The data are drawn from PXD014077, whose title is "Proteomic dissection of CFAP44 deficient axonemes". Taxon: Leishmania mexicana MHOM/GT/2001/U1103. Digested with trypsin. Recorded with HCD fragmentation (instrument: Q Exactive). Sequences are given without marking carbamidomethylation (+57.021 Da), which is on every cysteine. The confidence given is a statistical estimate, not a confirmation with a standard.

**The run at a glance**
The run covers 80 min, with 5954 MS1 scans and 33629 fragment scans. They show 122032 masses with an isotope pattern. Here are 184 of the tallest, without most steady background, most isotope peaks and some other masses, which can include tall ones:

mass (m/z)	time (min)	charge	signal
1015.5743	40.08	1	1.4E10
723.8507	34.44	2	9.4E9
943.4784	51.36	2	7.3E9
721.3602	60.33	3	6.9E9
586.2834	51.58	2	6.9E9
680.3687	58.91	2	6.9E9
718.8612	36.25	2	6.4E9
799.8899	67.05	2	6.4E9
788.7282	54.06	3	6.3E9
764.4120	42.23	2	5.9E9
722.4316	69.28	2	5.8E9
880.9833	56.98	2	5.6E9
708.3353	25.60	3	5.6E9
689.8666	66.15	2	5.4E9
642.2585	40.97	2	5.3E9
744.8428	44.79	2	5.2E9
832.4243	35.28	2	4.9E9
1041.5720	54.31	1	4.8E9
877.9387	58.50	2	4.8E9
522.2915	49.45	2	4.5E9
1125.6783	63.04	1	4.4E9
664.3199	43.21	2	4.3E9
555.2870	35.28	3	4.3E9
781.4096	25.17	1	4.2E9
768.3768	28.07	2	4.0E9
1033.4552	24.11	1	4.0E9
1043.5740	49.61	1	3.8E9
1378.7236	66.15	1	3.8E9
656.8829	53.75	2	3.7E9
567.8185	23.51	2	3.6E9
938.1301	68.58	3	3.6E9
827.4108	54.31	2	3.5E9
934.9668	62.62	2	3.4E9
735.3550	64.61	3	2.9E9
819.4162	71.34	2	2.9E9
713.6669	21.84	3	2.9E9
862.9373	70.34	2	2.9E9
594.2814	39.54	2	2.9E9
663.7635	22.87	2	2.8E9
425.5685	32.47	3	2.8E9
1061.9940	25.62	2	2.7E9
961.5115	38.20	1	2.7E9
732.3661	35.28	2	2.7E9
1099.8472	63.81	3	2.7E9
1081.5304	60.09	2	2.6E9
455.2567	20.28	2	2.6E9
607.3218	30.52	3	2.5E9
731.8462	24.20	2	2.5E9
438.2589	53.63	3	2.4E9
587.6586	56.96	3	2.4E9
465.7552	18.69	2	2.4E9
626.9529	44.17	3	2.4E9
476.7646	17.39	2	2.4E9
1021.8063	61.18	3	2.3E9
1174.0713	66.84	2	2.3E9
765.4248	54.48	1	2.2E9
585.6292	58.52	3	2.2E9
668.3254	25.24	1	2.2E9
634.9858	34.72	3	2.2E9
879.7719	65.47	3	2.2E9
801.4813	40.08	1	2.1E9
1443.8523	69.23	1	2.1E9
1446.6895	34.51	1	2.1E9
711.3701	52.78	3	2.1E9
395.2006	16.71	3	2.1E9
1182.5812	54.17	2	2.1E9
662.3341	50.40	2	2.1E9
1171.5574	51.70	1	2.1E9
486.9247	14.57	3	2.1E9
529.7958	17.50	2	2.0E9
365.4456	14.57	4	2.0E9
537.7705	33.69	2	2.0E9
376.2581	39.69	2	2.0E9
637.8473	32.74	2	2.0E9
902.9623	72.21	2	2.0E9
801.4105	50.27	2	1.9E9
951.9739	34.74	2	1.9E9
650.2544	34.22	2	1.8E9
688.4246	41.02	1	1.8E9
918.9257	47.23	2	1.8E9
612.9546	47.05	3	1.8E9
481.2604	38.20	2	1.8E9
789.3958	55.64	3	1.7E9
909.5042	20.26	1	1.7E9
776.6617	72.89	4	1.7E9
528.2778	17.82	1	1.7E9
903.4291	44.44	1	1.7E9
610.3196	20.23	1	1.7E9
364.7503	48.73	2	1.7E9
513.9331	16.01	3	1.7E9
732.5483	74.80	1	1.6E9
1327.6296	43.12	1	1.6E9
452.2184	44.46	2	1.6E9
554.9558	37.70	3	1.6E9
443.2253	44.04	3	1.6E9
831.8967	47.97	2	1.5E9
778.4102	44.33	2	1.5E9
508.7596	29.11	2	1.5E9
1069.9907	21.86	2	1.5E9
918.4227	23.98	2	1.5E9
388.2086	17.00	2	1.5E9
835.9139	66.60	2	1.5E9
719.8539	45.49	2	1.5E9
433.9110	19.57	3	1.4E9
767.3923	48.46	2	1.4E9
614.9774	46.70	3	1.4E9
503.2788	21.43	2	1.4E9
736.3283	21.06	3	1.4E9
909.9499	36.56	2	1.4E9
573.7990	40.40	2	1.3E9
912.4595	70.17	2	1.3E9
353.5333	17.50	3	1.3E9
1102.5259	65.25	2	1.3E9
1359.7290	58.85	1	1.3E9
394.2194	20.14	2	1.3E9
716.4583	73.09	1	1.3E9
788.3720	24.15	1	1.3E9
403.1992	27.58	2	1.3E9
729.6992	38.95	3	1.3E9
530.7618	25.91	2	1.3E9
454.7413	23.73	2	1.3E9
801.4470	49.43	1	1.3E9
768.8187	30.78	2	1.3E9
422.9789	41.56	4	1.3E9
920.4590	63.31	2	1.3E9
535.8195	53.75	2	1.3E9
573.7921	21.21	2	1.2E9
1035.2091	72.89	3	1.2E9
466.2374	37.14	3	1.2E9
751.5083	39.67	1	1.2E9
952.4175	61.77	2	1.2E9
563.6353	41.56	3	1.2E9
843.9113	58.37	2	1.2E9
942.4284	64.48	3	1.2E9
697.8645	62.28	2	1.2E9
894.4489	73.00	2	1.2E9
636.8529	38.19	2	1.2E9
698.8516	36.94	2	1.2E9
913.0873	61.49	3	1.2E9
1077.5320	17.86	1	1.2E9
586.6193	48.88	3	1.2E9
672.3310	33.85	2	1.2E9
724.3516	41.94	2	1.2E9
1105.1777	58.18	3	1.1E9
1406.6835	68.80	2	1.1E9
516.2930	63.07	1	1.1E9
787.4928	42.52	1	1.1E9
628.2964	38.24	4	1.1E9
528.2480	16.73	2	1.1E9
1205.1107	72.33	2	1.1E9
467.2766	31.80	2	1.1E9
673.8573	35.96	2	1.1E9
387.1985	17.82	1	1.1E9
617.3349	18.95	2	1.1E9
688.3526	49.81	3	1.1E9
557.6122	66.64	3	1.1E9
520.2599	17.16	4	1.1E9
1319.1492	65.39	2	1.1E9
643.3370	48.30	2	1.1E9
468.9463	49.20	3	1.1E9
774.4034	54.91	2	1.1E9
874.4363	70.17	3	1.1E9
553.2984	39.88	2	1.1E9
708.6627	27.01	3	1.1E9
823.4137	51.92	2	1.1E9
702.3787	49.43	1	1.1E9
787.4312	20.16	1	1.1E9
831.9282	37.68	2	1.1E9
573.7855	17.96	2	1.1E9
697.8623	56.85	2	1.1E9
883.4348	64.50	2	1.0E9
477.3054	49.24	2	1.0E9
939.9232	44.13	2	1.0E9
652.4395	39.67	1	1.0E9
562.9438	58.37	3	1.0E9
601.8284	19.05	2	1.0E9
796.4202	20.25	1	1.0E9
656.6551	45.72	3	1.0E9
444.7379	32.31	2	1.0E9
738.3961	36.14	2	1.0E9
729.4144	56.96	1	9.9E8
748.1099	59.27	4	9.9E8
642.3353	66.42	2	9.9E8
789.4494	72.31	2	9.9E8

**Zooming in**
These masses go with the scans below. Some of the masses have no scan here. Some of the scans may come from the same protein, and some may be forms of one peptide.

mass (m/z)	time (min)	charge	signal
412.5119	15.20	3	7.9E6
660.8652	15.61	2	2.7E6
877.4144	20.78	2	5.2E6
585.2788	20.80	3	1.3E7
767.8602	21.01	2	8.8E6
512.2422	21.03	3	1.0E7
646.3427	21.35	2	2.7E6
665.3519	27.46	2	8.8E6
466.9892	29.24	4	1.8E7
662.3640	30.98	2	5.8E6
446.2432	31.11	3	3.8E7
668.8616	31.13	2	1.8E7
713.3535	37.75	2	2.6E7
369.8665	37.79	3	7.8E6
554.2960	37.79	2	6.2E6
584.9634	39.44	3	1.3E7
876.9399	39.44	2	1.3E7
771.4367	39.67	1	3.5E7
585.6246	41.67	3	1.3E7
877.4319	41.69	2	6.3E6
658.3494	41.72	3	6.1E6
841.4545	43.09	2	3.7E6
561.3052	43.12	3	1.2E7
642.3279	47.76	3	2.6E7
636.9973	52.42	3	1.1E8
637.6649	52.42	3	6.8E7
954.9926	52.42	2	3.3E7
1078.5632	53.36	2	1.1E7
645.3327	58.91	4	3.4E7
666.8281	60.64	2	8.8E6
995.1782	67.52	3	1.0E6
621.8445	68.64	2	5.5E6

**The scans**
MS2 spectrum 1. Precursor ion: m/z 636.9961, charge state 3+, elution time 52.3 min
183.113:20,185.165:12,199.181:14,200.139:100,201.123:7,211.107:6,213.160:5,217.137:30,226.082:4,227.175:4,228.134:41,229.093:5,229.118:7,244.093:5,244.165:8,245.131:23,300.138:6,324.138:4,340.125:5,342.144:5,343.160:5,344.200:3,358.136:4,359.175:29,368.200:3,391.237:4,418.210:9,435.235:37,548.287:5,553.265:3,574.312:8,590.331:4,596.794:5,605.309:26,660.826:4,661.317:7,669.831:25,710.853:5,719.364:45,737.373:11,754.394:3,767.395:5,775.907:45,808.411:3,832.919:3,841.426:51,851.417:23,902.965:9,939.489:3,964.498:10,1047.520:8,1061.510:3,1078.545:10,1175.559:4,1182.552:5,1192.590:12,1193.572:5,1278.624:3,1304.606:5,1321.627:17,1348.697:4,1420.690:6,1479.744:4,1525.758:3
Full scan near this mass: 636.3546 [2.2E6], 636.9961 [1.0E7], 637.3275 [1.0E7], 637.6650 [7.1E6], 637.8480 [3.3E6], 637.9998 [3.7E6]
Hits: {"NLMLVENNLNYRPYR": "near certain"}
Protein: Uncharacterized protein (LMXM_22_1640, E9AVZ6)
Peak annotations: {"435.235": "y(3)", "754.394": "y(5)", "548.287": "y(8)(2+)", "605.309": "y(9)(2+)", "669.831": "y(10)(2+)", "719.364": "y(11)(2+)", "775.907": "y(12)(2+)", "841.426": "y(13)(2+)", "228.134": "b(2)", "359.175": "b(3)", "418.210": "y(3)-NH3", "574.312": "y(4)-NH3", "737.373": "y(5)-NH3", "851.417": "y(6)-NH3", "964.498": "y(7)-NH3", "1078.545": "y(8)-NH3", "1192.590": "y(9)-NH3", "596.794": "y(9)-NH3(2+)", "1321.627": "y(10)-NH3", "660.826": "y(10)-H2O(2+)", "661.317": "y(10)-NH3(2+)", "1420.690": "y(11)-NH3", "710.853": "y(11)-NH3(2+)", "767.395": "y(12)-NH3(2+)", "832.919": "y(13)-NH3(2+)", "211.107": "b(2)-NH3", "342.144": "b(3)-NH3", "200.139": "a(2)", "185.165": "internal LV-CO", "201.123": "internal VE-CO", "213.160": "internal LV", "217.137": "internal LM-CO", "226.082": "internal EN-H2O", "229.093": "internal NN", "229.118": "internal VE", "244.093": "internal EN", "245.131": "internal LM", "340.125": "internal ENN-H2O", "343.160": "internal VEN", "344.200": "internal MLV", "358.136": "internal ENN"}

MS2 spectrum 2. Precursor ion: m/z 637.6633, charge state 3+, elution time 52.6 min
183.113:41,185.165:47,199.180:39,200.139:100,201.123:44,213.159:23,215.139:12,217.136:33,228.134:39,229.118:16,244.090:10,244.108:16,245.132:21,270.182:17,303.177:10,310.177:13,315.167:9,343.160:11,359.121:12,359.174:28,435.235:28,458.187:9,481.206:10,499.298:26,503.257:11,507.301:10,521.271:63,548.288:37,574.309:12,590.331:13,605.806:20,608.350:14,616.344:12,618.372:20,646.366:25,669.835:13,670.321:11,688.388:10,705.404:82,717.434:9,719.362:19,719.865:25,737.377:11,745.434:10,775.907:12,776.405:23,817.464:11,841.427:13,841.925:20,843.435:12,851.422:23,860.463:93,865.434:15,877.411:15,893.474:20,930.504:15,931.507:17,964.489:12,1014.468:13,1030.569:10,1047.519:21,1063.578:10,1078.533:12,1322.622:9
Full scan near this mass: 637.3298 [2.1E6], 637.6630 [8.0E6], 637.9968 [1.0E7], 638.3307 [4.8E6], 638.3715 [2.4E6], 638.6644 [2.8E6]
Hits: {"NLMLVEN(+0.98)NLNYRPYR picked at isotope +1": "likely", "NLMLVENNLNYRPYR picked at isotope +2": "long shot"}
A deamidated peptide is hard to tell from a heavier isotope of the unmodified one.
Protein: Uncharacterized protein (LMXM_22_1640, E9AVZ6)
Peak annotations for the leading candidate: {"435.235": "y(3)", "548.288": "y(8)(2+)", "605.806": "y(9)(2+)", "670.321": "y(10)(2+)", "719.865": "y(11)(2+)", "776.405": "y(12)(2+)", "841.925": "y(13)(2+)", "228.134": "b(2)", "359.174": "b(3)", "574.309": "y(4)-NH3", "737.377": "y(5)-NH3", "851.422": "y(6)-NH3", "964.489": "y(7)-NH3", "1078.533": "y(8)-NH3", "1322.622": "y(10)-NH3", "200.139": "a(2)", "343.160": "internal N(+0.98)NL", "359.121": "internal EN(+0.98)N", "458.187": "internal VEN(+0.98)N"}

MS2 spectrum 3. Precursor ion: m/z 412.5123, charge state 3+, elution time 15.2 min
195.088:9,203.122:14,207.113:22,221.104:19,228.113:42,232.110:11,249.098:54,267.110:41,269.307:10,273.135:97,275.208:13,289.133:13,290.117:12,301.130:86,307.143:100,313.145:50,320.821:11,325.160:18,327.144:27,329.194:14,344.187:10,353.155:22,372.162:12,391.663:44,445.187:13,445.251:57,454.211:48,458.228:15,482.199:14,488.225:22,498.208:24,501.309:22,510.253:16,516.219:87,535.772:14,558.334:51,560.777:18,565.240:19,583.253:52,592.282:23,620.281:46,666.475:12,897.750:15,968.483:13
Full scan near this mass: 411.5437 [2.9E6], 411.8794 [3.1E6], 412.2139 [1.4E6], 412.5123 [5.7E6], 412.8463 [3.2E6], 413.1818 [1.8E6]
Hits: {"HYASGHEFCK": "near certain"}
Protein: Flavoprotein subunit-like protein (LMXM_07_0800, E9AL95)
Peak annotations: {"307.143": "y(2)", "454.211": "y(3)", "583.253": "y(4)", "301.130": "b(2)", "372.162": "b(3)", "516.219": "b(5)", "327.144": "b(6)(2+)", "391.663": "b(7)(2+)", "289.133": "y(2)-H2O", "290.117": "y(2)-NH3", "565.240": "y(4)-H2O", "498.208": "b(5)-H2O", "273.135": "a(2)", "488.225": "a(5)", "195.088": "internal GH", "249.098": "internal HE-H2O", "267.110": "internal HE", "353.155": "internal ASGH"}

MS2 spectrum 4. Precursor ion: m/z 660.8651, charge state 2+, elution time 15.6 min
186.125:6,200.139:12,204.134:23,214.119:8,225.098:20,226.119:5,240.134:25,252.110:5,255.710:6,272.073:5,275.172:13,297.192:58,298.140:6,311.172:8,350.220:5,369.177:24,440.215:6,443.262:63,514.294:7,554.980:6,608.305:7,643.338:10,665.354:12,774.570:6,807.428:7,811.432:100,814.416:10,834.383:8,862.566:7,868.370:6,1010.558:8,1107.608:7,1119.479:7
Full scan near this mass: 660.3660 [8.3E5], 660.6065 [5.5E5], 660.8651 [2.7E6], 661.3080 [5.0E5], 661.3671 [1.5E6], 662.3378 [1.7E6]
Hits: {"AAAPAKPAEAPAAGK": "near certain"}
Protein: Flavoprotein subunit-like protein (LMXM_07_0800, E9AL95)
Peak annotations: {"204.134": "y(2)", "275.172": "y(3)", "443.262": "y(5)", "514.294": "y(6)", "643.338": "y(7)", "811.432": "y(9)", "1010.558": "y(11)", "1107.608": "y(12)", "214.119": "b(3)", "311.172": "b(4)", "807.428": "b(9)", "186.125": "a(3)", "200.139": "internal AK", "240.134": "internal AAP", "297.192": "internal PAK", "298.140": "internal PAE", "369.177": "internal PAEA"}

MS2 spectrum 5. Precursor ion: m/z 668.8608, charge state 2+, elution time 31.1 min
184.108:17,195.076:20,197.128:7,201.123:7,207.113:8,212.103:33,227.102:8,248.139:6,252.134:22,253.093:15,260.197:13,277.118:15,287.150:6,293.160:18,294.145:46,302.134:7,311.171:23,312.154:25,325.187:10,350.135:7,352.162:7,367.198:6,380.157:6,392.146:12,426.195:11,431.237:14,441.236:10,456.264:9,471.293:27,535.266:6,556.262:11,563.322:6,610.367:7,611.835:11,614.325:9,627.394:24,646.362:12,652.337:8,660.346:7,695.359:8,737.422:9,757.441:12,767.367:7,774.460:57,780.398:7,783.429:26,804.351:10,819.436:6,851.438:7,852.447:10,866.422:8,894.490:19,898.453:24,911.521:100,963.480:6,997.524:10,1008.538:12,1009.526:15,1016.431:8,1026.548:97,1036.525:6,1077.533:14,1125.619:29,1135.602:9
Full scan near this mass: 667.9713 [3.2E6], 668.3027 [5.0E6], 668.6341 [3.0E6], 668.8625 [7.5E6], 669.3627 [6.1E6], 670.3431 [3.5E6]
Hits: {"NPVDHFRPNLK": "near certain"}
Protein: Uncharacterized protein (LMXM_22_1640, E9AVZ6)
Peak annotations: {"260.197": "y(2)", "471.293": "y(4)", "627.394": "y(5)", "774.460": "y(6)", "911.521": "y(7)", "456.264": "y(7)(2+)", "1026.548": "y(8)", "1125.619": "y(9)", "611.835": "y(10)(2+)", "212.103": "b(2)", "311.171": "b(3)", "426.195": "b(4)", "866.422": "b(7)", "963.480": "b(8)", "610.367": "y(5)-NH3", "757.441": "y(6)-NH3", "894.490": "y(7)-NH3", "1008.538": "y(8)-H2O", "1009.526": "y(8)-NH3", "195.076": "b(2)-NH3", "293.160": "b(3)-H2O", "294.145": "b(3)-NH3", "184.108": "a(2)", "660.346": "precursor-NH3(2+)", "197.128": "internal PV", "253.093": "internal DH", "312.154": "internal PVD", "325.187": "internal PNL", "352.162": "internal VDH", "441.236": "internal HFR", "556.262": "internal DHFR"}

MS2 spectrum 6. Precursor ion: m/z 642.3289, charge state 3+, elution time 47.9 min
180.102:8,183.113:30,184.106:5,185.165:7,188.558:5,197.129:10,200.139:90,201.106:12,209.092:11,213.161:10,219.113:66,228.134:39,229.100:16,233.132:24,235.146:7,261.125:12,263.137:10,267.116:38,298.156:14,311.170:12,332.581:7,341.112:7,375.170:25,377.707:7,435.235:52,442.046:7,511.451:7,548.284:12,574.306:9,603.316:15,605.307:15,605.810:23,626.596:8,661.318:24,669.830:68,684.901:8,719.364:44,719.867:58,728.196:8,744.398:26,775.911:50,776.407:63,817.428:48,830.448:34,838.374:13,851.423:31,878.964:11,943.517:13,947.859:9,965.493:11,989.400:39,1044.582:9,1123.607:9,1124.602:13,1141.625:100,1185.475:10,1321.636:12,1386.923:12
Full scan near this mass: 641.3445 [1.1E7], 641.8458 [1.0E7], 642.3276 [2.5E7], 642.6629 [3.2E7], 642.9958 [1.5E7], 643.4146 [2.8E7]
Compared with scan 1, the neutral mass is about 16.00 Da heavier. Recurring here: scan 1's b(2), y(3), y(8)(2+), y(9)(2+), y(10)(2+), y(11)(2+) and y(12)(2+). Moved by the same mass: scan 1's b(3) to 375.170.
Hits: {"NLM(+15.99)LVENNLNYRPYR": "near certain"}
Protein: Uncharacterized protein (LMXM_22_1640, E9AVZ6)
Peak annotations: {"435.235": "y(3)", "377.707": "y(5)(2+)", "548.284": "y(8)(2+)", "605.307": "y(9)(2+)", "669.830": "y(10)(2+)", "719.364": "y(11)(2+)", "775.911": "y(12)(2+)", "228.134": "b(2)", "375.170": "b(3)", "574.306": "y(4)-NH3", "851.423": "y(6)-NH3", "1321.636": "y(10)-NH3", "661.318": "y(10)-NH3(2+)", "311.170": "b(3)-CH4SO", "200.139": "a(2)", "719.867": "y(11)(2+) M+1", "776.407": "y(12)(2+) M+1"}

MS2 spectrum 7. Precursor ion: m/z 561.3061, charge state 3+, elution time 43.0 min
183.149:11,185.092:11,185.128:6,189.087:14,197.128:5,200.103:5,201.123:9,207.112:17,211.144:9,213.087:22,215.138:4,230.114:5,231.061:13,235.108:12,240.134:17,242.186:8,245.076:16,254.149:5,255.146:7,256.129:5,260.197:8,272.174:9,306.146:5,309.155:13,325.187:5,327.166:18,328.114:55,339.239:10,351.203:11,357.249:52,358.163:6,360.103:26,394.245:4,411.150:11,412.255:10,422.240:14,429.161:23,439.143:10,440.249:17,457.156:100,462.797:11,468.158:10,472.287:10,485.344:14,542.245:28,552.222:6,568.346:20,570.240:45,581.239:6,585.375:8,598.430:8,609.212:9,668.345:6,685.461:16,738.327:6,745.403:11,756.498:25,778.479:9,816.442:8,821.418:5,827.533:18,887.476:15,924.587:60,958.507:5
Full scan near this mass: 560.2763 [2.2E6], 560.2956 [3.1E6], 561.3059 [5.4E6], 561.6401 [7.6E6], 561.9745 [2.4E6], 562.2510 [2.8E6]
Hits: {"STPDDEIPAASLKPLK": "near certain"}
Protein: Deoxyuridine triphosphatase (LMXM_06_0560, E9AKT5)
Peak annotations: {"260.197": "y(2)", "357.249": "y(3)", "485.344": "y(4)", "598.430": "y(5)", "685.461": "y(6)", "756.498": "y(7)", "827.533": "y(8)", "924.587": "y(9)", "462.797": "y(9)(2+)", "189.087": "b(2)", "242.186": "y(2)-H2O", "339.239": "y(3)-H2O", "230.114": "internal AAS", "240.134": "internal PAA", "327.166": "internal PAAS", "328.114": "internal PDD", "358.163": "internal DEI", "360.103": "internal DDE", "429.161": "internal TPDD", "440.249": "internal PAASL", "457.156": "internal PDDE", "568.346": "internal PAASLK", "570.240": "internal PDDEI"}

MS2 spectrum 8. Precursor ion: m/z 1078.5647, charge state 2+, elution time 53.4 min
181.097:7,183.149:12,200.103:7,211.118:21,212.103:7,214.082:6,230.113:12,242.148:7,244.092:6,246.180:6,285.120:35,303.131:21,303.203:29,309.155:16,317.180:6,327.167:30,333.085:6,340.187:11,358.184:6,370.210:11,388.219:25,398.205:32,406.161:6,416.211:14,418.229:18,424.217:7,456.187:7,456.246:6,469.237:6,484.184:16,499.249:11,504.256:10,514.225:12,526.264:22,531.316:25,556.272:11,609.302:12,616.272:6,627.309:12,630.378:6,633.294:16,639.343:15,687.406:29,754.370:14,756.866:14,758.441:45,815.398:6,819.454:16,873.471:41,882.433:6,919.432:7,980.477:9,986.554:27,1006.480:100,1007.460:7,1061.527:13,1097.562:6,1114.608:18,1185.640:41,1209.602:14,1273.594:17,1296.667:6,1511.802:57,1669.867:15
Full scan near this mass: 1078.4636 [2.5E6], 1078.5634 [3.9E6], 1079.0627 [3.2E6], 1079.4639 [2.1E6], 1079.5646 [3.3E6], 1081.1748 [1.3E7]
Hits: {"ASSGIAGTPTQAQIDAGVLDGVK": "near certain"}
Protein: Flavoprotein subunit-like protein (LMXM_07_0800, E9AL95)
Peak annotations: {"246.180": "y(2)", "303.203": "y(3)", "418.229": "y(4)", "531.316": "y(5)", "630.378": "y(6)", "687.406": "y(7)", "758.441": "y(8)", "873.471": "y(9)", "986.554": "y(10)", "1114.608": "y(11)", "1185.640": "y(12)", "1511.802": "y(15)", "1669.867": "y(17)", "303.131": "b(4)", "416.211": "b(5)", "1097.562": "y(11)-NH3", "1296.667": "y(13)-NH3", "285.120": "b(4)-H2O", "398.205": "b(5)-H2O", "469.237": "b(6)-H2O", "526.264": "b(7)-H2O", "627.309": "b(8)-H2O", "388.219": "a(5)", "200.103": "internal QA", "212.103": "internal TQ-H2O", "230.113": "internal TQ", "242.148": "internal QI", "244.092": "internal DAG", "309.155": "internal PTQ-H2O", "327.167": "internal PTQ", "639.343": "internal PTQAQI"}

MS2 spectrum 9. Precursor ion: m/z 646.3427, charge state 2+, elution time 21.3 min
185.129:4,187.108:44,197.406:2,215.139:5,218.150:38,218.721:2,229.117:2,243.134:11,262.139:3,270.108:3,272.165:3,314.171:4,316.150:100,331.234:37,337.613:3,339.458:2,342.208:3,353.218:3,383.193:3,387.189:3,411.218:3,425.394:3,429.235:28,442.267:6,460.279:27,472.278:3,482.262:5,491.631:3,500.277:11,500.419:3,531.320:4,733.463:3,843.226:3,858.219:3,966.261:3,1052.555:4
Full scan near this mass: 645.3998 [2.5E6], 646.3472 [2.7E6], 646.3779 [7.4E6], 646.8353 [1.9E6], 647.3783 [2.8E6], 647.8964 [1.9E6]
Hits: no peptide assigned

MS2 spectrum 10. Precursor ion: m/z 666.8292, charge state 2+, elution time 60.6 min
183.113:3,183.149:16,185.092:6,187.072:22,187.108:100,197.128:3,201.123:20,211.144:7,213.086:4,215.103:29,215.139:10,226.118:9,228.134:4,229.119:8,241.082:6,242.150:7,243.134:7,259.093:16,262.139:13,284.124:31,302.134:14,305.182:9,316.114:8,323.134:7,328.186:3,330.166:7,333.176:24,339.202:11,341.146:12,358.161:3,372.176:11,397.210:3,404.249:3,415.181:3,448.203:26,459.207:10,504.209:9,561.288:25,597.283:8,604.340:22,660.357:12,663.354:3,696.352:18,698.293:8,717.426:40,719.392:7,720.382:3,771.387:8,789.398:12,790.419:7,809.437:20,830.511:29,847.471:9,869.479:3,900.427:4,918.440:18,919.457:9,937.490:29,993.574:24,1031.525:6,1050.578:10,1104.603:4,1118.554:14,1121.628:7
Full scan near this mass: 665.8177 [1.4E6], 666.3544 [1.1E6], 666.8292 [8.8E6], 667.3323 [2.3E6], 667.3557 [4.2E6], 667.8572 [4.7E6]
Hits: {"DVSLEEVLDADK": "near certain"}
Protein: Deoxyuridine triphosphatase (LMXM_06_0560, E9AKT5)
Peak annotations: {"262.139": "y(2)", "333.176": "y(3)", "448.203": "y(4)", "561.288": "y(5)", "660.357": "y(6)", "789.398": "y(7)", "918.440": "y(8)", "1031.525": "y(9)", "1118.554": "y(10)", "215.103": "b(2)", "302.134": "b(3)", "771.387": "y(7)-H2O", "900.427": "y(8)-H2O", "284.124": "b(3)-H2O", "397.210": "b(4)-H2O", "187.108": "a(2)", "183.113": "internal SL-H2O", "187.072": "internal DA", "201.123": "internal SL", "215.139": "internal LE-CO", "229.119": "internal EV", "241.082": "internal EE-H2O", "243.134": "internal LE", "259.093": "internal EE", "328.186": "internal VLD", "330.166": "internal SLE", "358.161": "internal EEV", "372.176": "internal LEE", "415.181": "internal LDAD", "459.207": "internal SLEE"}

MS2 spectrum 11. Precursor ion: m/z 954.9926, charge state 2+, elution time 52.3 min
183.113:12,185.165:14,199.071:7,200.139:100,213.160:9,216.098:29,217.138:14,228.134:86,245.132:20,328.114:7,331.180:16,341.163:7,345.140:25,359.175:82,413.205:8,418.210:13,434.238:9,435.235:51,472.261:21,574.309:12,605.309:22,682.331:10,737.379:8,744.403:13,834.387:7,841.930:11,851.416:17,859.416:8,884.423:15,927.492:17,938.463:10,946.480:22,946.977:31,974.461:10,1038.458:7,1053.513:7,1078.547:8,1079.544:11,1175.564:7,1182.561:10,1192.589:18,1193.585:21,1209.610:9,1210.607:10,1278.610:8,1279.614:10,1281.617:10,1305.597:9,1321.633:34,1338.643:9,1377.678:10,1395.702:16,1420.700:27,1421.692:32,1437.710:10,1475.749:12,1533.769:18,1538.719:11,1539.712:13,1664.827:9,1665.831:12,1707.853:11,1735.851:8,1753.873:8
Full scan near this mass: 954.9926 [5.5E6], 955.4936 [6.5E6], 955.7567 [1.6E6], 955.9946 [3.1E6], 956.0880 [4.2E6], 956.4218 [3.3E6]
Same neutral mass as scan 1, at another charge and at about the same time. Recurring here: that scan's b(2), b(3), y(3) and y(9)(2+).
Hits: {"NLMLVENNLNYRPYR": "very likely"}
Protein: Uncharacterized protein (LMXM_22_1640, E9AVZ6)
Peak annotations: {"435.235": "y(3)", "1209.610": "y(9)", "605.309": "y(9)(2+)", "1338.643": "y(10)", "1437.710": "y(11)", "228.134": "b(2)", "359.175": "b(3)", "472.261": "b(4)", "418.210": "y(3)-NH3", "574.309": "y(4)-NH3", "737.379": "y(5)-NH3", "851.416": "y(6)-NH3", "1078.547": "y(8)-NH3", "1192.589": "y(9)-NH3", "1321.633": "y(10)-NH3", "1420.700": "y(11)-NH3", "1533.769": "y(12)-NH3", "1664.827": "y(13)-NH3", "341.163": "b(3)-H2O", "859.416": "b(14)-NH3(2+)", "200.139": "a(2)", "331.180": "a(3)", "946.480": "precursor-NH3(2+)", "185.165": "internal LV-CO", "213.160": "internal LV", "217.138": "internal LM-CO", "245.132": "internal LM", "946.977": "precursor-NH3(2+) M+1", "1193.585": "y(9)-NH3 M+1", "1210.607": "y(9) M+1", "1421.692": "y(11)-NH3 M+1", "1665.831": "y(13)-NH3 M+1"}

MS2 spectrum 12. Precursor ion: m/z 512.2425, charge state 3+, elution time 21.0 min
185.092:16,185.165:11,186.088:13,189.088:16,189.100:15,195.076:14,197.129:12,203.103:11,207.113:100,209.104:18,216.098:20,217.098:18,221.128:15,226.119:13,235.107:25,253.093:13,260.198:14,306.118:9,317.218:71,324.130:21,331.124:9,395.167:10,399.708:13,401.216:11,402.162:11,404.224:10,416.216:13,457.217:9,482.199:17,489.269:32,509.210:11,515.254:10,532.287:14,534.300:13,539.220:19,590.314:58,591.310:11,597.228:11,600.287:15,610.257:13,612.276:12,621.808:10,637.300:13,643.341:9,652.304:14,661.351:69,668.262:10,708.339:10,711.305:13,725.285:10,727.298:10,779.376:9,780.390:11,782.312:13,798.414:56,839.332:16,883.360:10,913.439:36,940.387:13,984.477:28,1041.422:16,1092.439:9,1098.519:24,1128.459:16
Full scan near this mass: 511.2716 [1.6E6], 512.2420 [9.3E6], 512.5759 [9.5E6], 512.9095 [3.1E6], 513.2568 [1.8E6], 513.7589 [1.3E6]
Hits: {"FSTTNADHATGDGIK": "near certain"}
Protein: Flavoprotein subunit-like protein (LMXM_07_0800, E9AL95)
Peak annotations: {"260.198": "y(2)", "317.218": "y(3)", "489.269": "y(5)", "590.314": "y(6)", "661.351": "y(7)", "798.414": "y(8)", "399.708": "y(8)(2+)", "913.439": "y(9)", "457.217": "y(9)(2+)", "984.477": "y(10)", "1098.519": "y(11)", "600.287": "y(12)(2+)", "235.107": "b(2)", "643.341": "y(7)-H2O", "780.390": "y(8)-H2O", "217.098": "b(2)-H2O", "207.113": "a(2)", "185.092": "internal TT-H2O", "186.088": "internal NA", "189.088": "internal ST", "203.103": "internal TT", "209.104": "internal HA", "216.098": "internal TN", "253.093": "internal DH", "324.130": "internal ADH", "331.124": "internal TGDG", "395.167": "internal ADHA", "402.162": "internal TNAD"}

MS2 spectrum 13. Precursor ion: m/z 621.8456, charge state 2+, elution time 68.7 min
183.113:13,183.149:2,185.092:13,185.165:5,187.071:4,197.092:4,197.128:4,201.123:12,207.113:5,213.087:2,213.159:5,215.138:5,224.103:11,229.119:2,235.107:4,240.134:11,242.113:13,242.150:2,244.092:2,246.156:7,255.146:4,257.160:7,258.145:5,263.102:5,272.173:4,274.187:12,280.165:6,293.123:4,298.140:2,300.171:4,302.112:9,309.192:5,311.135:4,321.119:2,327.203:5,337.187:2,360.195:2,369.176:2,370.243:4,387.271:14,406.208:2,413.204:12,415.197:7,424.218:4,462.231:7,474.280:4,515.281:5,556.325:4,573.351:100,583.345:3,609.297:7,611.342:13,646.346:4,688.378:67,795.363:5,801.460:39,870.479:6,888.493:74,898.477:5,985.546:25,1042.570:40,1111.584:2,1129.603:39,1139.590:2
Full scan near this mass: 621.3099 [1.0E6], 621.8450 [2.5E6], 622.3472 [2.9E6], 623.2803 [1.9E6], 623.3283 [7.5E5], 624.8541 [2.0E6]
Hits: {"LSGPSLDWLVR": "near certain"}
Protein: Flavoprotein subunit-like protein (LMXM_07_0800, E9AL95)
Peak annotations: {"274.187": "y(2)", "387.271": "y(3)", "573.351": "y(4)", "688.378": "y(5)", "801.460": "y(6)", "888.493": "y(7)", "985.546": "y(8)", "1042.570": "y(9)", "1129.603": "y(10)", "201.123": "b(2)", "258.145": "b(3)", "257.160": "y(2)-NH3", "370.243": "y(3)-NH3", "556.325": "y(4)-NH3", "870.479": "y(7)-H2O", "1111.584": "y(10)-H2O", "183.113": "b(2)-H2O", "240.134": "b(3)-H2O", "337.187": "b(4)-H2O", "424.218": "b(5)-H2O", "185.092": "internal PS", "185.165": "internal LV-CO", "213.159": "internal LV", "224.103": "internal SGP-H2O", "229.119": "internal LD", "242.113": "internal SGP", "300.171": "internal WL", "302.112": "internal DW", "413.204": "internal PSLD", "415.197": "internal LDW"}

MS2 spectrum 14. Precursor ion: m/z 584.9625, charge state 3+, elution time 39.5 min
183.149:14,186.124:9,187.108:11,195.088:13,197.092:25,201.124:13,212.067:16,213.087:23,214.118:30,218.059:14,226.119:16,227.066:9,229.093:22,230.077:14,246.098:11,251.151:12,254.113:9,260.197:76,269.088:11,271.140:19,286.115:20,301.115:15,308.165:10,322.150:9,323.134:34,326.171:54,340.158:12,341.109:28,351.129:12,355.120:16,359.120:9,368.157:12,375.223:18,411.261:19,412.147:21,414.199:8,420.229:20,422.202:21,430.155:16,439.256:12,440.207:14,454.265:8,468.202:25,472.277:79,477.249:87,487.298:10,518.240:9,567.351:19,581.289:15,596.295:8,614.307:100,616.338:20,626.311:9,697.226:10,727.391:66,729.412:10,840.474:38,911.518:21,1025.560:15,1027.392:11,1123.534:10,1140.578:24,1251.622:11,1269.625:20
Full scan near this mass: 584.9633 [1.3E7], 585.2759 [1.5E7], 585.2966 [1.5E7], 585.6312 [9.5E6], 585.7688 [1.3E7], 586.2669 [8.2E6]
Hits: {"VNNGVEDNALLHGCIK": "near certain"}
Protein: Deoxyuridine triphosphatase (LMXM_06_0560, E9AKT5)
Peak annotations: {"260.197": "y(2)", "420.229": "y(3)", "477.249": "y(4)", "614.307": "y(5)", "727.391": "y(6)", "840.474": "y(7)", "911.518": "y(8)", "1025.560": "y(9)", "1140.578": "y(10)", "1269.625": "y(11)", "214.118": "b(2)", "1251.622": "y(11)-H2O", "626.311": "y(11)-H2O(2+)", "197.092": "b(2)-NH3", "368.157": "b(4)-NH3", "186.124": "a(2)", "195.088": "internal HG", "218.059": "internal GC", "229.093": "internal NN", "230.077": "internal DN", "251.151": "internal LH", "271.140": "internal NGV", "286.115": "internal NNG", "301.115": "internal DNA", "341.109": "internal EDN-H2O", "355.120": "internal HGC", "359.120": "internal EDN", "414.199": "internal DNAL", "430.155": "internal EDNA", "468.202": "internal LHGC"}

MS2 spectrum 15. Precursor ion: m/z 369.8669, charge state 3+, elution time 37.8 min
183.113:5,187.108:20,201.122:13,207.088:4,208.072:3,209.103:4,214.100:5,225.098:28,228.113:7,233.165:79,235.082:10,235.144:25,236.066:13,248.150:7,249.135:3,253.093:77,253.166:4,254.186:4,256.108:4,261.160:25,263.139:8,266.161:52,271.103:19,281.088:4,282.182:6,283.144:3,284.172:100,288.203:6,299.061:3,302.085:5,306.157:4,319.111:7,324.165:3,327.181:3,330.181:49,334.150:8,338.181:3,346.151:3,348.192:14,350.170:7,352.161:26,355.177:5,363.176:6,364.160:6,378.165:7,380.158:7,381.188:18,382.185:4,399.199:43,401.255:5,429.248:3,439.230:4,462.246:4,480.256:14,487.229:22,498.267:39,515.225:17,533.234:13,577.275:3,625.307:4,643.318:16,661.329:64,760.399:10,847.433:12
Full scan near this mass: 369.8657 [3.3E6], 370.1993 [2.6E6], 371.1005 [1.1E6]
Hits: {"FLSVYVDHK": "near certain"}
Protein: Uncharacterized protein (LMXM_22_1640, E9AVZ6)
Peak annotations: {"284.172": "y(2)", "399.199": "y(3)", "498.267": "y(4)", "661.329": "y(5)", "760.399": "y(6)", "847.433": "y(7)", "261.160": "b(2)", "348.192": "b(3)", "266.161": "y(2)-H2O", "381.188": "y(3)-H2O", "480.256": "y(4)-H2O", "643.318": "y(5)-H2O", "330.181": "b(3)-H2O", "429.248": "b(4)-H2O", "233.165": "a(2)", "183.113": "internal LS-H2O", "187.108": "internal SV", "201.122": "internal LS", "225.098": "internal DH-CO", "235.144": "internal VY-CO", "253.093": "internal DH", "263.139": "internal VY", "350.170": "internal SVY", "352.161": "internal VDH", "378.165": "internal YVD", "515.225": "internal YVDH"}

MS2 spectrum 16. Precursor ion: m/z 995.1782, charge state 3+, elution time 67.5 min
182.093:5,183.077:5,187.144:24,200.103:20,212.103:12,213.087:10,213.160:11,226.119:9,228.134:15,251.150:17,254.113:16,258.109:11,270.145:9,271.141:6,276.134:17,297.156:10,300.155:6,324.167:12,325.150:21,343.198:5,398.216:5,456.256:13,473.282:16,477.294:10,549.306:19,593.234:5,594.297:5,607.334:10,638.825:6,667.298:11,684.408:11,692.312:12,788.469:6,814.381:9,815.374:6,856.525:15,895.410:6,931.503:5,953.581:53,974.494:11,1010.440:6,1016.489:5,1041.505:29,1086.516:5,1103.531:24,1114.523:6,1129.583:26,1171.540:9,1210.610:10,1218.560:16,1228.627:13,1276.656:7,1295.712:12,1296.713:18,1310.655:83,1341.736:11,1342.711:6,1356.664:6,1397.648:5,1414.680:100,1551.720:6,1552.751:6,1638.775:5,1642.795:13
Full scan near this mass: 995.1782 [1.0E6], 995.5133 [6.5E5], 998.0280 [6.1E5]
Hits: {"VLFQPVPCTYAVAGAVPATPSLQCPPSR": "toss-up"}
Protein: HECT domain-containing protein (LMXM_33_3960, E9B5J1), if the peptide is right
Peak annotations: {"456.256": "y(4)", "1041.505": "y(9)", "1310.655": "y(12)", "213.160": "b(2)", "684.408": "b(6)"}

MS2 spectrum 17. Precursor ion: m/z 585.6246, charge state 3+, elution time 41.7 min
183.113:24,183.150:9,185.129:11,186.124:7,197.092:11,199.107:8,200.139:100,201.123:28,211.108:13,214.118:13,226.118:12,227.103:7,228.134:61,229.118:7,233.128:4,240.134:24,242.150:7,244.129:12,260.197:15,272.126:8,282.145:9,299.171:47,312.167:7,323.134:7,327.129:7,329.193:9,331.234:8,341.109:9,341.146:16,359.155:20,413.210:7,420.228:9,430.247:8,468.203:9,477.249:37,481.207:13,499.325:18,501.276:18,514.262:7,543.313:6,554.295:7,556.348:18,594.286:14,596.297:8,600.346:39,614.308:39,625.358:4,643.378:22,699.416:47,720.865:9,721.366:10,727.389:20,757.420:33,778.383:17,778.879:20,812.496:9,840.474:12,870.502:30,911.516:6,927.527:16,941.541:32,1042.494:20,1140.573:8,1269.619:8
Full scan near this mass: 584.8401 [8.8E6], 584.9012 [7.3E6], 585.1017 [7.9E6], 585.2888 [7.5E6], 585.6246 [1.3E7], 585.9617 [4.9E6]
Hits: {"VNN(+0.98)GVEDNALLHGCIK picked at isotope +1": "very likely"}
Protein: Deoxyuridine triphosphatase (LMXM_06_0560, E9AKT5)
Peak annotations: {"260.197": "y(2)", "420.228": "y(3)", "477.249": "y(4)", "614.308": "y(5)", "727.389": "y(6)", "840.474": "y(7)", "911.516": "y(8)", "1269.619": "y(11)", "214.118": "b(2)", "197.092": "b(2)-NH3", "468.203": "b(5)-NH3", "186.124": "a(2)"}

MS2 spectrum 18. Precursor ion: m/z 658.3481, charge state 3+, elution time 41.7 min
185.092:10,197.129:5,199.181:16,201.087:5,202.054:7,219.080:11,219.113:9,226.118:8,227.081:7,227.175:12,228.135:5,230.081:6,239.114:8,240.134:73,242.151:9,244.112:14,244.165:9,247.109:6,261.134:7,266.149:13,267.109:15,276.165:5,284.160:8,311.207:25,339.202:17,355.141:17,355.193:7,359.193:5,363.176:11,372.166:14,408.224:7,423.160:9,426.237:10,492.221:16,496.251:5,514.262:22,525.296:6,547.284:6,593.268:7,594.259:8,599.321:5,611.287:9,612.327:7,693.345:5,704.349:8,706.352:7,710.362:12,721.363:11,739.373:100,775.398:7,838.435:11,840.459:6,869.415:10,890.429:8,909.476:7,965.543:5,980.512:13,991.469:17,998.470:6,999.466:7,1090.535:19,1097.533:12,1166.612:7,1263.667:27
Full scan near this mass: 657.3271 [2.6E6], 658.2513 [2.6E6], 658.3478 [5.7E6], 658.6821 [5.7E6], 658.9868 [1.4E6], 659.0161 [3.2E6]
Hits: {"WGQPAAVPSVAAVPQHETK": "near certain"}
Protein: Uncharacterized protein (LMXM_06_0110, E9AKN9)
Peak annotations: {"514.262": "y(4)", "739.373": "y(6)", "838.435": "y(7)", "909.476": "y(8)", "980.512": "y(9)", "1166.612": "y(11)", "1263.667": "y(12)", "244.112": "b(2)", "372.166": "b(3)", "611.287": "b(6)", "710.362": "b(7)", "359.193": "y(3)-H2O", "496.251": "y(4)-H2O", "721.363": "y(6)-H2O", "355.141": "b(3)-NH3", "594.259": "b(6)-NH3", "240.134": "internal PAA", "242.151": "internal AAV", "266.149": "internal VPS-H2O", "284.160": "internal VPS", "339.202": "internal PAAV", "363.176": "internal PQH", "426.237": "internal PSVAA", "492.221": "internal PQHE", "593.268": "internal PQHET"}

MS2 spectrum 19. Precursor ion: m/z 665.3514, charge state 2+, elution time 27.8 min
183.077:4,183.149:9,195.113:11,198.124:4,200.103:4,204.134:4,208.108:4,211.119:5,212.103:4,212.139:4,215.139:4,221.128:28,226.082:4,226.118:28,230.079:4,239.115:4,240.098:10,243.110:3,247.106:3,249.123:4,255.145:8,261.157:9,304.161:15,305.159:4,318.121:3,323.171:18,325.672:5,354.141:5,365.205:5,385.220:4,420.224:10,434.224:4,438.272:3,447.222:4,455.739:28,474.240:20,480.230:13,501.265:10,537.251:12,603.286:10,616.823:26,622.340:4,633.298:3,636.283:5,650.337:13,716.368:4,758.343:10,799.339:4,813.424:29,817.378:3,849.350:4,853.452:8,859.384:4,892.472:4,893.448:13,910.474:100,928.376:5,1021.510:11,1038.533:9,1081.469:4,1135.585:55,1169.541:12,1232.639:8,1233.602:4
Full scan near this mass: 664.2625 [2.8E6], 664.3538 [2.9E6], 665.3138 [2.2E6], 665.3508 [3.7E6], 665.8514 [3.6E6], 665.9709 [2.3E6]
Hits: {"PPPQPPIEGGANR": "near certain"}
Protein: Flavoprotein subunit-like protein (LMXM_07_0800, E9AL95)
Peak annotations: {"474.240": "y(5)", "603.286": "y(6)", "716.368": "y(7)", "813.424": "y(8)", "910.474": "y(9)", "455.739": "y(9)(2+)", "1038.533": "y(10)", "1135.585": "y(11)", "1232.639": "y(12)", "616.823": "y(12)(2+)", "195.113": "b(2)", "420.224": "b(4)", "893.448": "y(9)-NH3", "1021.510": "y(10)-NH3", "198.124": "internal PQ-CO", "226.118": "internal PQ", "243.110": "internal GAN", "323.171": "internal PPQ"}

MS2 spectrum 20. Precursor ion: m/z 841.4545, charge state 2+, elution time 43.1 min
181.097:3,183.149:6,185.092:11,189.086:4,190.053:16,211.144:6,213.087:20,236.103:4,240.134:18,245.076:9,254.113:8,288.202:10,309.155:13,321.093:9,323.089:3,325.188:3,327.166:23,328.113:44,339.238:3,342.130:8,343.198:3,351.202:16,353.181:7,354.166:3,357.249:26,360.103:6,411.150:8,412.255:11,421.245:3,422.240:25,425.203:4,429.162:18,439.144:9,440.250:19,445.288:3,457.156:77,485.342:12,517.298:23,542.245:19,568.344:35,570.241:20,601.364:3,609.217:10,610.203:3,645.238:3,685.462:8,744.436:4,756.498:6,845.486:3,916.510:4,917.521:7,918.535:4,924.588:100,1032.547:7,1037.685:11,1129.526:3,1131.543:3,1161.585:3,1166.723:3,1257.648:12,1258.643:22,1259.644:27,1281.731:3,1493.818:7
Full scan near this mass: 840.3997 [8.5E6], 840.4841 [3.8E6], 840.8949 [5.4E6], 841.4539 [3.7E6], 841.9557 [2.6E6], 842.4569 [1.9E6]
Same neutral mass as scan 7, at another charge and at about the same time. Shared peaks include that scan's b(2), y(3), y(4), y(6), y(7) and y(9).
Hits: {"STPDDEIPAASLKPLK": "near certain"}
Protein: Deoxyuridine triphosphatase (LMXM_06_0560, E9AKT5)
Peak annotations: {"357.249": "y(3)", "485.342": "y(4)", "685.462": "y(6)", "756.498": "y(7)", "924.588": "y(9)", "1037.685": "y(10)", "1166.723": "y(11)", "1281.731": "y(12)", "1493.818": "y(14)", "189.086": "b(2)", "645.238": "b(6)", "339.238": "y(3)-H2O", "240.134": "internal PAA", "327.166": "internal PAAS", "328.113": "internal PDD", "343.198": "internal AASL", "360.103": "internal DDE", "429.162": "internal TPDD", "440.250": "internal PAASL", "457.156": "internal PDDE", "568.344": "internal PAASLK", "570.241": "internal PDDEI"}

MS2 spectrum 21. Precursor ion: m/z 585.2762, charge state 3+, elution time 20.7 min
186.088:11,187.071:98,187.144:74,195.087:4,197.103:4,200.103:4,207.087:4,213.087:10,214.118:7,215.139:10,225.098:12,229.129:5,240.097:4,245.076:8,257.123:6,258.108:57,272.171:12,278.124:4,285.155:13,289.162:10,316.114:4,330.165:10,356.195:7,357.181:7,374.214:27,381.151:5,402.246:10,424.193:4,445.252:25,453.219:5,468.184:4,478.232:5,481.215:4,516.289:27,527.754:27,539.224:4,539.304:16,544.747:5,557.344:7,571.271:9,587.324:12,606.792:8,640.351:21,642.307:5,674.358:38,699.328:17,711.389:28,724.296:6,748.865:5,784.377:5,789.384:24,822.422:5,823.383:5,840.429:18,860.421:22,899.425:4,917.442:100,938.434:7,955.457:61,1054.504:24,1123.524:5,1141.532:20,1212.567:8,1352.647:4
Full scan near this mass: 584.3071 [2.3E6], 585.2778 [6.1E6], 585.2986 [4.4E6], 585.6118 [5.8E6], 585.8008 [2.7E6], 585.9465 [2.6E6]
Hits: {"DAAVNAASHGADSAAAGAAR": "near certain"}
Protein: Flavoprotein subunit-like protein (LMXM_07_0800, E9AL95)
Peak annotations: {"374.214": "y(4)", "445.252": "y(5)", "516.289": "y(6)", "587.324": "y(7)", "674.358": "y(8)", "789.384": "y(9)", "860.421": "y(10)", "917.442": "y(11)", "1054.504": "y(12)", "527.754": "y(12)(2+)", "1141.532": "y(13)", "571.271": "y(13)(2+)", "1212.567": "y(14)", "606.792": "y(14)(2+)", "642.307": "y(15)(2+)", "699.328": "y(16)(2+)", "748.865": "y(17)(2+)", "784.377": "y(18)(2+)", "187.071": "b(2)", "258.108": "b(3)", "229.129": "y(2)-NH3", "899.425": "y(11)-H2O", "1123.524": "y(13)-H2O", "240.097": "b(3)-H2O", "186.088": "internal NA", "195.087": "internal HG", "197.103": "internal SH-CO", "200.103": "internal AAG", "207.087": "internal SH-H2O", "214.118": "internal VN", "225.098": "internal SH", "257.123": "internal NAA", "285.155": "internal AVN", "356.195": "internal AAVN", "381.151": "internal HGAD"}

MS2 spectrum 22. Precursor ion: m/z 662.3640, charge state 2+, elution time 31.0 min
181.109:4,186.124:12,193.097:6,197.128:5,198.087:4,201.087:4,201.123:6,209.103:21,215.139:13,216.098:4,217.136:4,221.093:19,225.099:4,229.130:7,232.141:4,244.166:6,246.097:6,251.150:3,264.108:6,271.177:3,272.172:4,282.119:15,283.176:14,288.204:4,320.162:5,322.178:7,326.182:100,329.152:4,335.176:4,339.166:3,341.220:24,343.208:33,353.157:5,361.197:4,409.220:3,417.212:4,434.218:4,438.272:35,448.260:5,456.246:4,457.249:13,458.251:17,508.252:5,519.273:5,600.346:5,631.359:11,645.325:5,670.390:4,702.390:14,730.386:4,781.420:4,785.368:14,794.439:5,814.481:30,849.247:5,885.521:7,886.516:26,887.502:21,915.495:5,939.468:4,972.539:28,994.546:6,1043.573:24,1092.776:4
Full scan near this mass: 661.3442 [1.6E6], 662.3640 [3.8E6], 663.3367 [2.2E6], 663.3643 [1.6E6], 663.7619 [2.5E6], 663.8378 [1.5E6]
Hits: {"EAVHALAGSAALGR picked at isotope +1": "toss-up"}
Protein: HECT domain-containing protein (LMXM_33_3960, E9B5J1), if the peptide is right
Peak annotations: {"232.141": "y(2)", "631.359": "y(7)", "702.390": "y(8)", "886.516": "y(10)", "201.087": "b(2)", "508.252": "b(5)"}

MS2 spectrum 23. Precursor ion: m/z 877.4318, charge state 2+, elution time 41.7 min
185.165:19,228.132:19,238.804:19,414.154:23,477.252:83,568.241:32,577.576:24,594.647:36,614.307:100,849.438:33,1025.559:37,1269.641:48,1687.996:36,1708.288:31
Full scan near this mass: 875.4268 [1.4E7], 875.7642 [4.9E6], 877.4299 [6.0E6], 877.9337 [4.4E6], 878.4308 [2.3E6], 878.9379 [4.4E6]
Against scan 14, the neutral mass is about 0.98 Da heavier. The peaks in common include that scan's y(4), y(5), y(9) and y(11).
Hits: {"VNN(+0.98)GVEDNALLHGCIK": "likely", "VN(+0.98)NGVEDNALLHGCIK": "long shot"}
Protein: Deoxyuridine triphosphatase (LMXM_06_0560, E9AKT5)
Peak annotations for the leading candidate: {"477.252": "y(4)", "614.307": "y(5)", "1025.559": "y(9)", "1269.641": "y(11)"}

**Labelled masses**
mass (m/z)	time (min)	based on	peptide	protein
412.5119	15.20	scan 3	HYASGHEFCK	Flavoprotein subunit-like protein (E9AL95)
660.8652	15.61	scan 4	AAAPAKPAEAPAAGK	Flavoprotein subunit-like protein (E9AL95)
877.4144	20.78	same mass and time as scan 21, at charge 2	DAAVNAASHGADSAAAGAAR	Flavoprotein subunit-like protein (E9AL95)
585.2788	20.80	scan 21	DAAVNAASHGADSAAAGAAR	Flavoprotein subunit-like protein (E9AL95)
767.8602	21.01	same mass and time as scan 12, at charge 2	FSTTNADHATGDGIK	Flavoprotein subunit-like protein (E9AL95)
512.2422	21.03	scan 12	FSTTNADHATGDGIK	Flavoprotein subunit-like protein (E9AL95)
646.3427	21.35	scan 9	not assigned	-
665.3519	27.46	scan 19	PPPQPPIEGGANR	Flavoprotein subunit-like protein (E9AL95)
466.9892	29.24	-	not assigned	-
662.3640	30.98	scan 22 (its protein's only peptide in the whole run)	EAVHALAGSAALGR picked at isotope +1 (uncertain)	HECT domain-containing protein (E9B5J1), if the peptide is right (rests on one peptide)
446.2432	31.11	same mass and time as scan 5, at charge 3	NPVDHFRPNLK	Uncharacterized protein (E9AVZ6)
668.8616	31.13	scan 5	NPVDHFRPNLK	Uncharacterized protein (E9AVZ6)
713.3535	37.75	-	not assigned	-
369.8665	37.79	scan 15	FLSVYVDHK	Uncharacterized protein (E9AVZ6)
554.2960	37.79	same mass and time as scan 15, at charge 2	FLSVYVDHK	Uncharacterized protein (E9AVZ6)
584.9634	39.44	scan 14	VNNGVEDNALLHGCIK	Deoxyuridine triphosphatase (E9AKT5)
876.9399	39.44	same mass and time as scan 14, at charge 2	VNNGVEDNALLHGCIK	Deoxyuridine triphosphatase (E9AKT5)
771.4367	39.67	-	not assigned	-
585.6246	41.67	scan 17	VNN(+0.98)GVEDNALLHGCIK picked at isotope +1	Deoxyuridine triphosphatase (E9AKT5)
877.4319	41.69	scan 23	VNN(+0.98)GVEDNALLHGCIK (uncertain)	Deoxyuridine triphosphatase (E9AKT5)
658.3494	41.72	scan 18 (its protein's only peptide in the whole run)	WGQPAAVPSVAAVPQHETK	Uncharacterized protein (E9AKN9) (rests on one peptide)
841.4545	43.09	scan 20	STPDDEIPAASLKPLK	Deoxyuridine triphosphatase (E9AKT5)
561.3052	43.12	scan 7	STPDDEIPAASLKPLK	Deoxyuridine triphosphatase (E9AKT5)
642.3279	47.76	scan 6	NLM(+15.99)LVENNLNYRPYR	Uncharacterized protein (E9AVZ6)
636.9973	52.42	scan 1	NLMLVENNLNYRPYR	Uncharacterized protein (E9AVZ6)
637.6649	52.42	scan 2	NLMLVEN(+0.98)NLNYRPYR picked at isotope +1 (uncertain)	Uncharacterized protein (E9AVZ6)
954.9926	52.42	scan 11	NLMLVENNLNYRPYR	Uncharacterized protein (E9AVZ6)
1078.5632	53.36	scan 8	ASSGIAGTPTQAQIDAGVLDGVK	Flavoprotein subunit-like protein (E9AL95)
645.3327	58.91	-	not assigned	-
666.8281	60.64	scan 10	DVSLEEVLDADK	Deoxyuridine triphosphatase (E9AKT5)
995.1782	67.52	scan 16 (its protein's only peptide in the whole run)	VLFQPVPCTYAVAGAVPATPSLQCPPSR (uncertain)	HECT domain-containing protein (E9B5J1), if the peptide is right (rests on one peptide)
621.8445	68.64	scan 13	LSGPSLDWLVR	Flavoprotein subunit-like protein (E9AL95)

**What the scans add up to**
- Scans 1, 2, 5, 6, 11 and 15: 3 peptides of Uncharacterized protein (LMXM_22_1640, E9AVZ6). These scans cover residues 20-39 and 77-91 of its 103 residues.
- Scans 3, 4, 8, 12, 13, 19 and 21: 7 peptides of Flavoprotein subunit-like protein (LMXM_07_0800, E9AL95). These scans cover residues 2-14, 54-76, 108-118, 237-251, 356-365, 384-403 and 559-573 of its 672 residues.
- Scans 7, 10, 14, 17, 20 and 23: 3 peptides of Deoxyuridine triphosphatase (LMXM_06_0560, E9AKT5). These scans cover residues 93-108 and 199-226 of its 268 residues.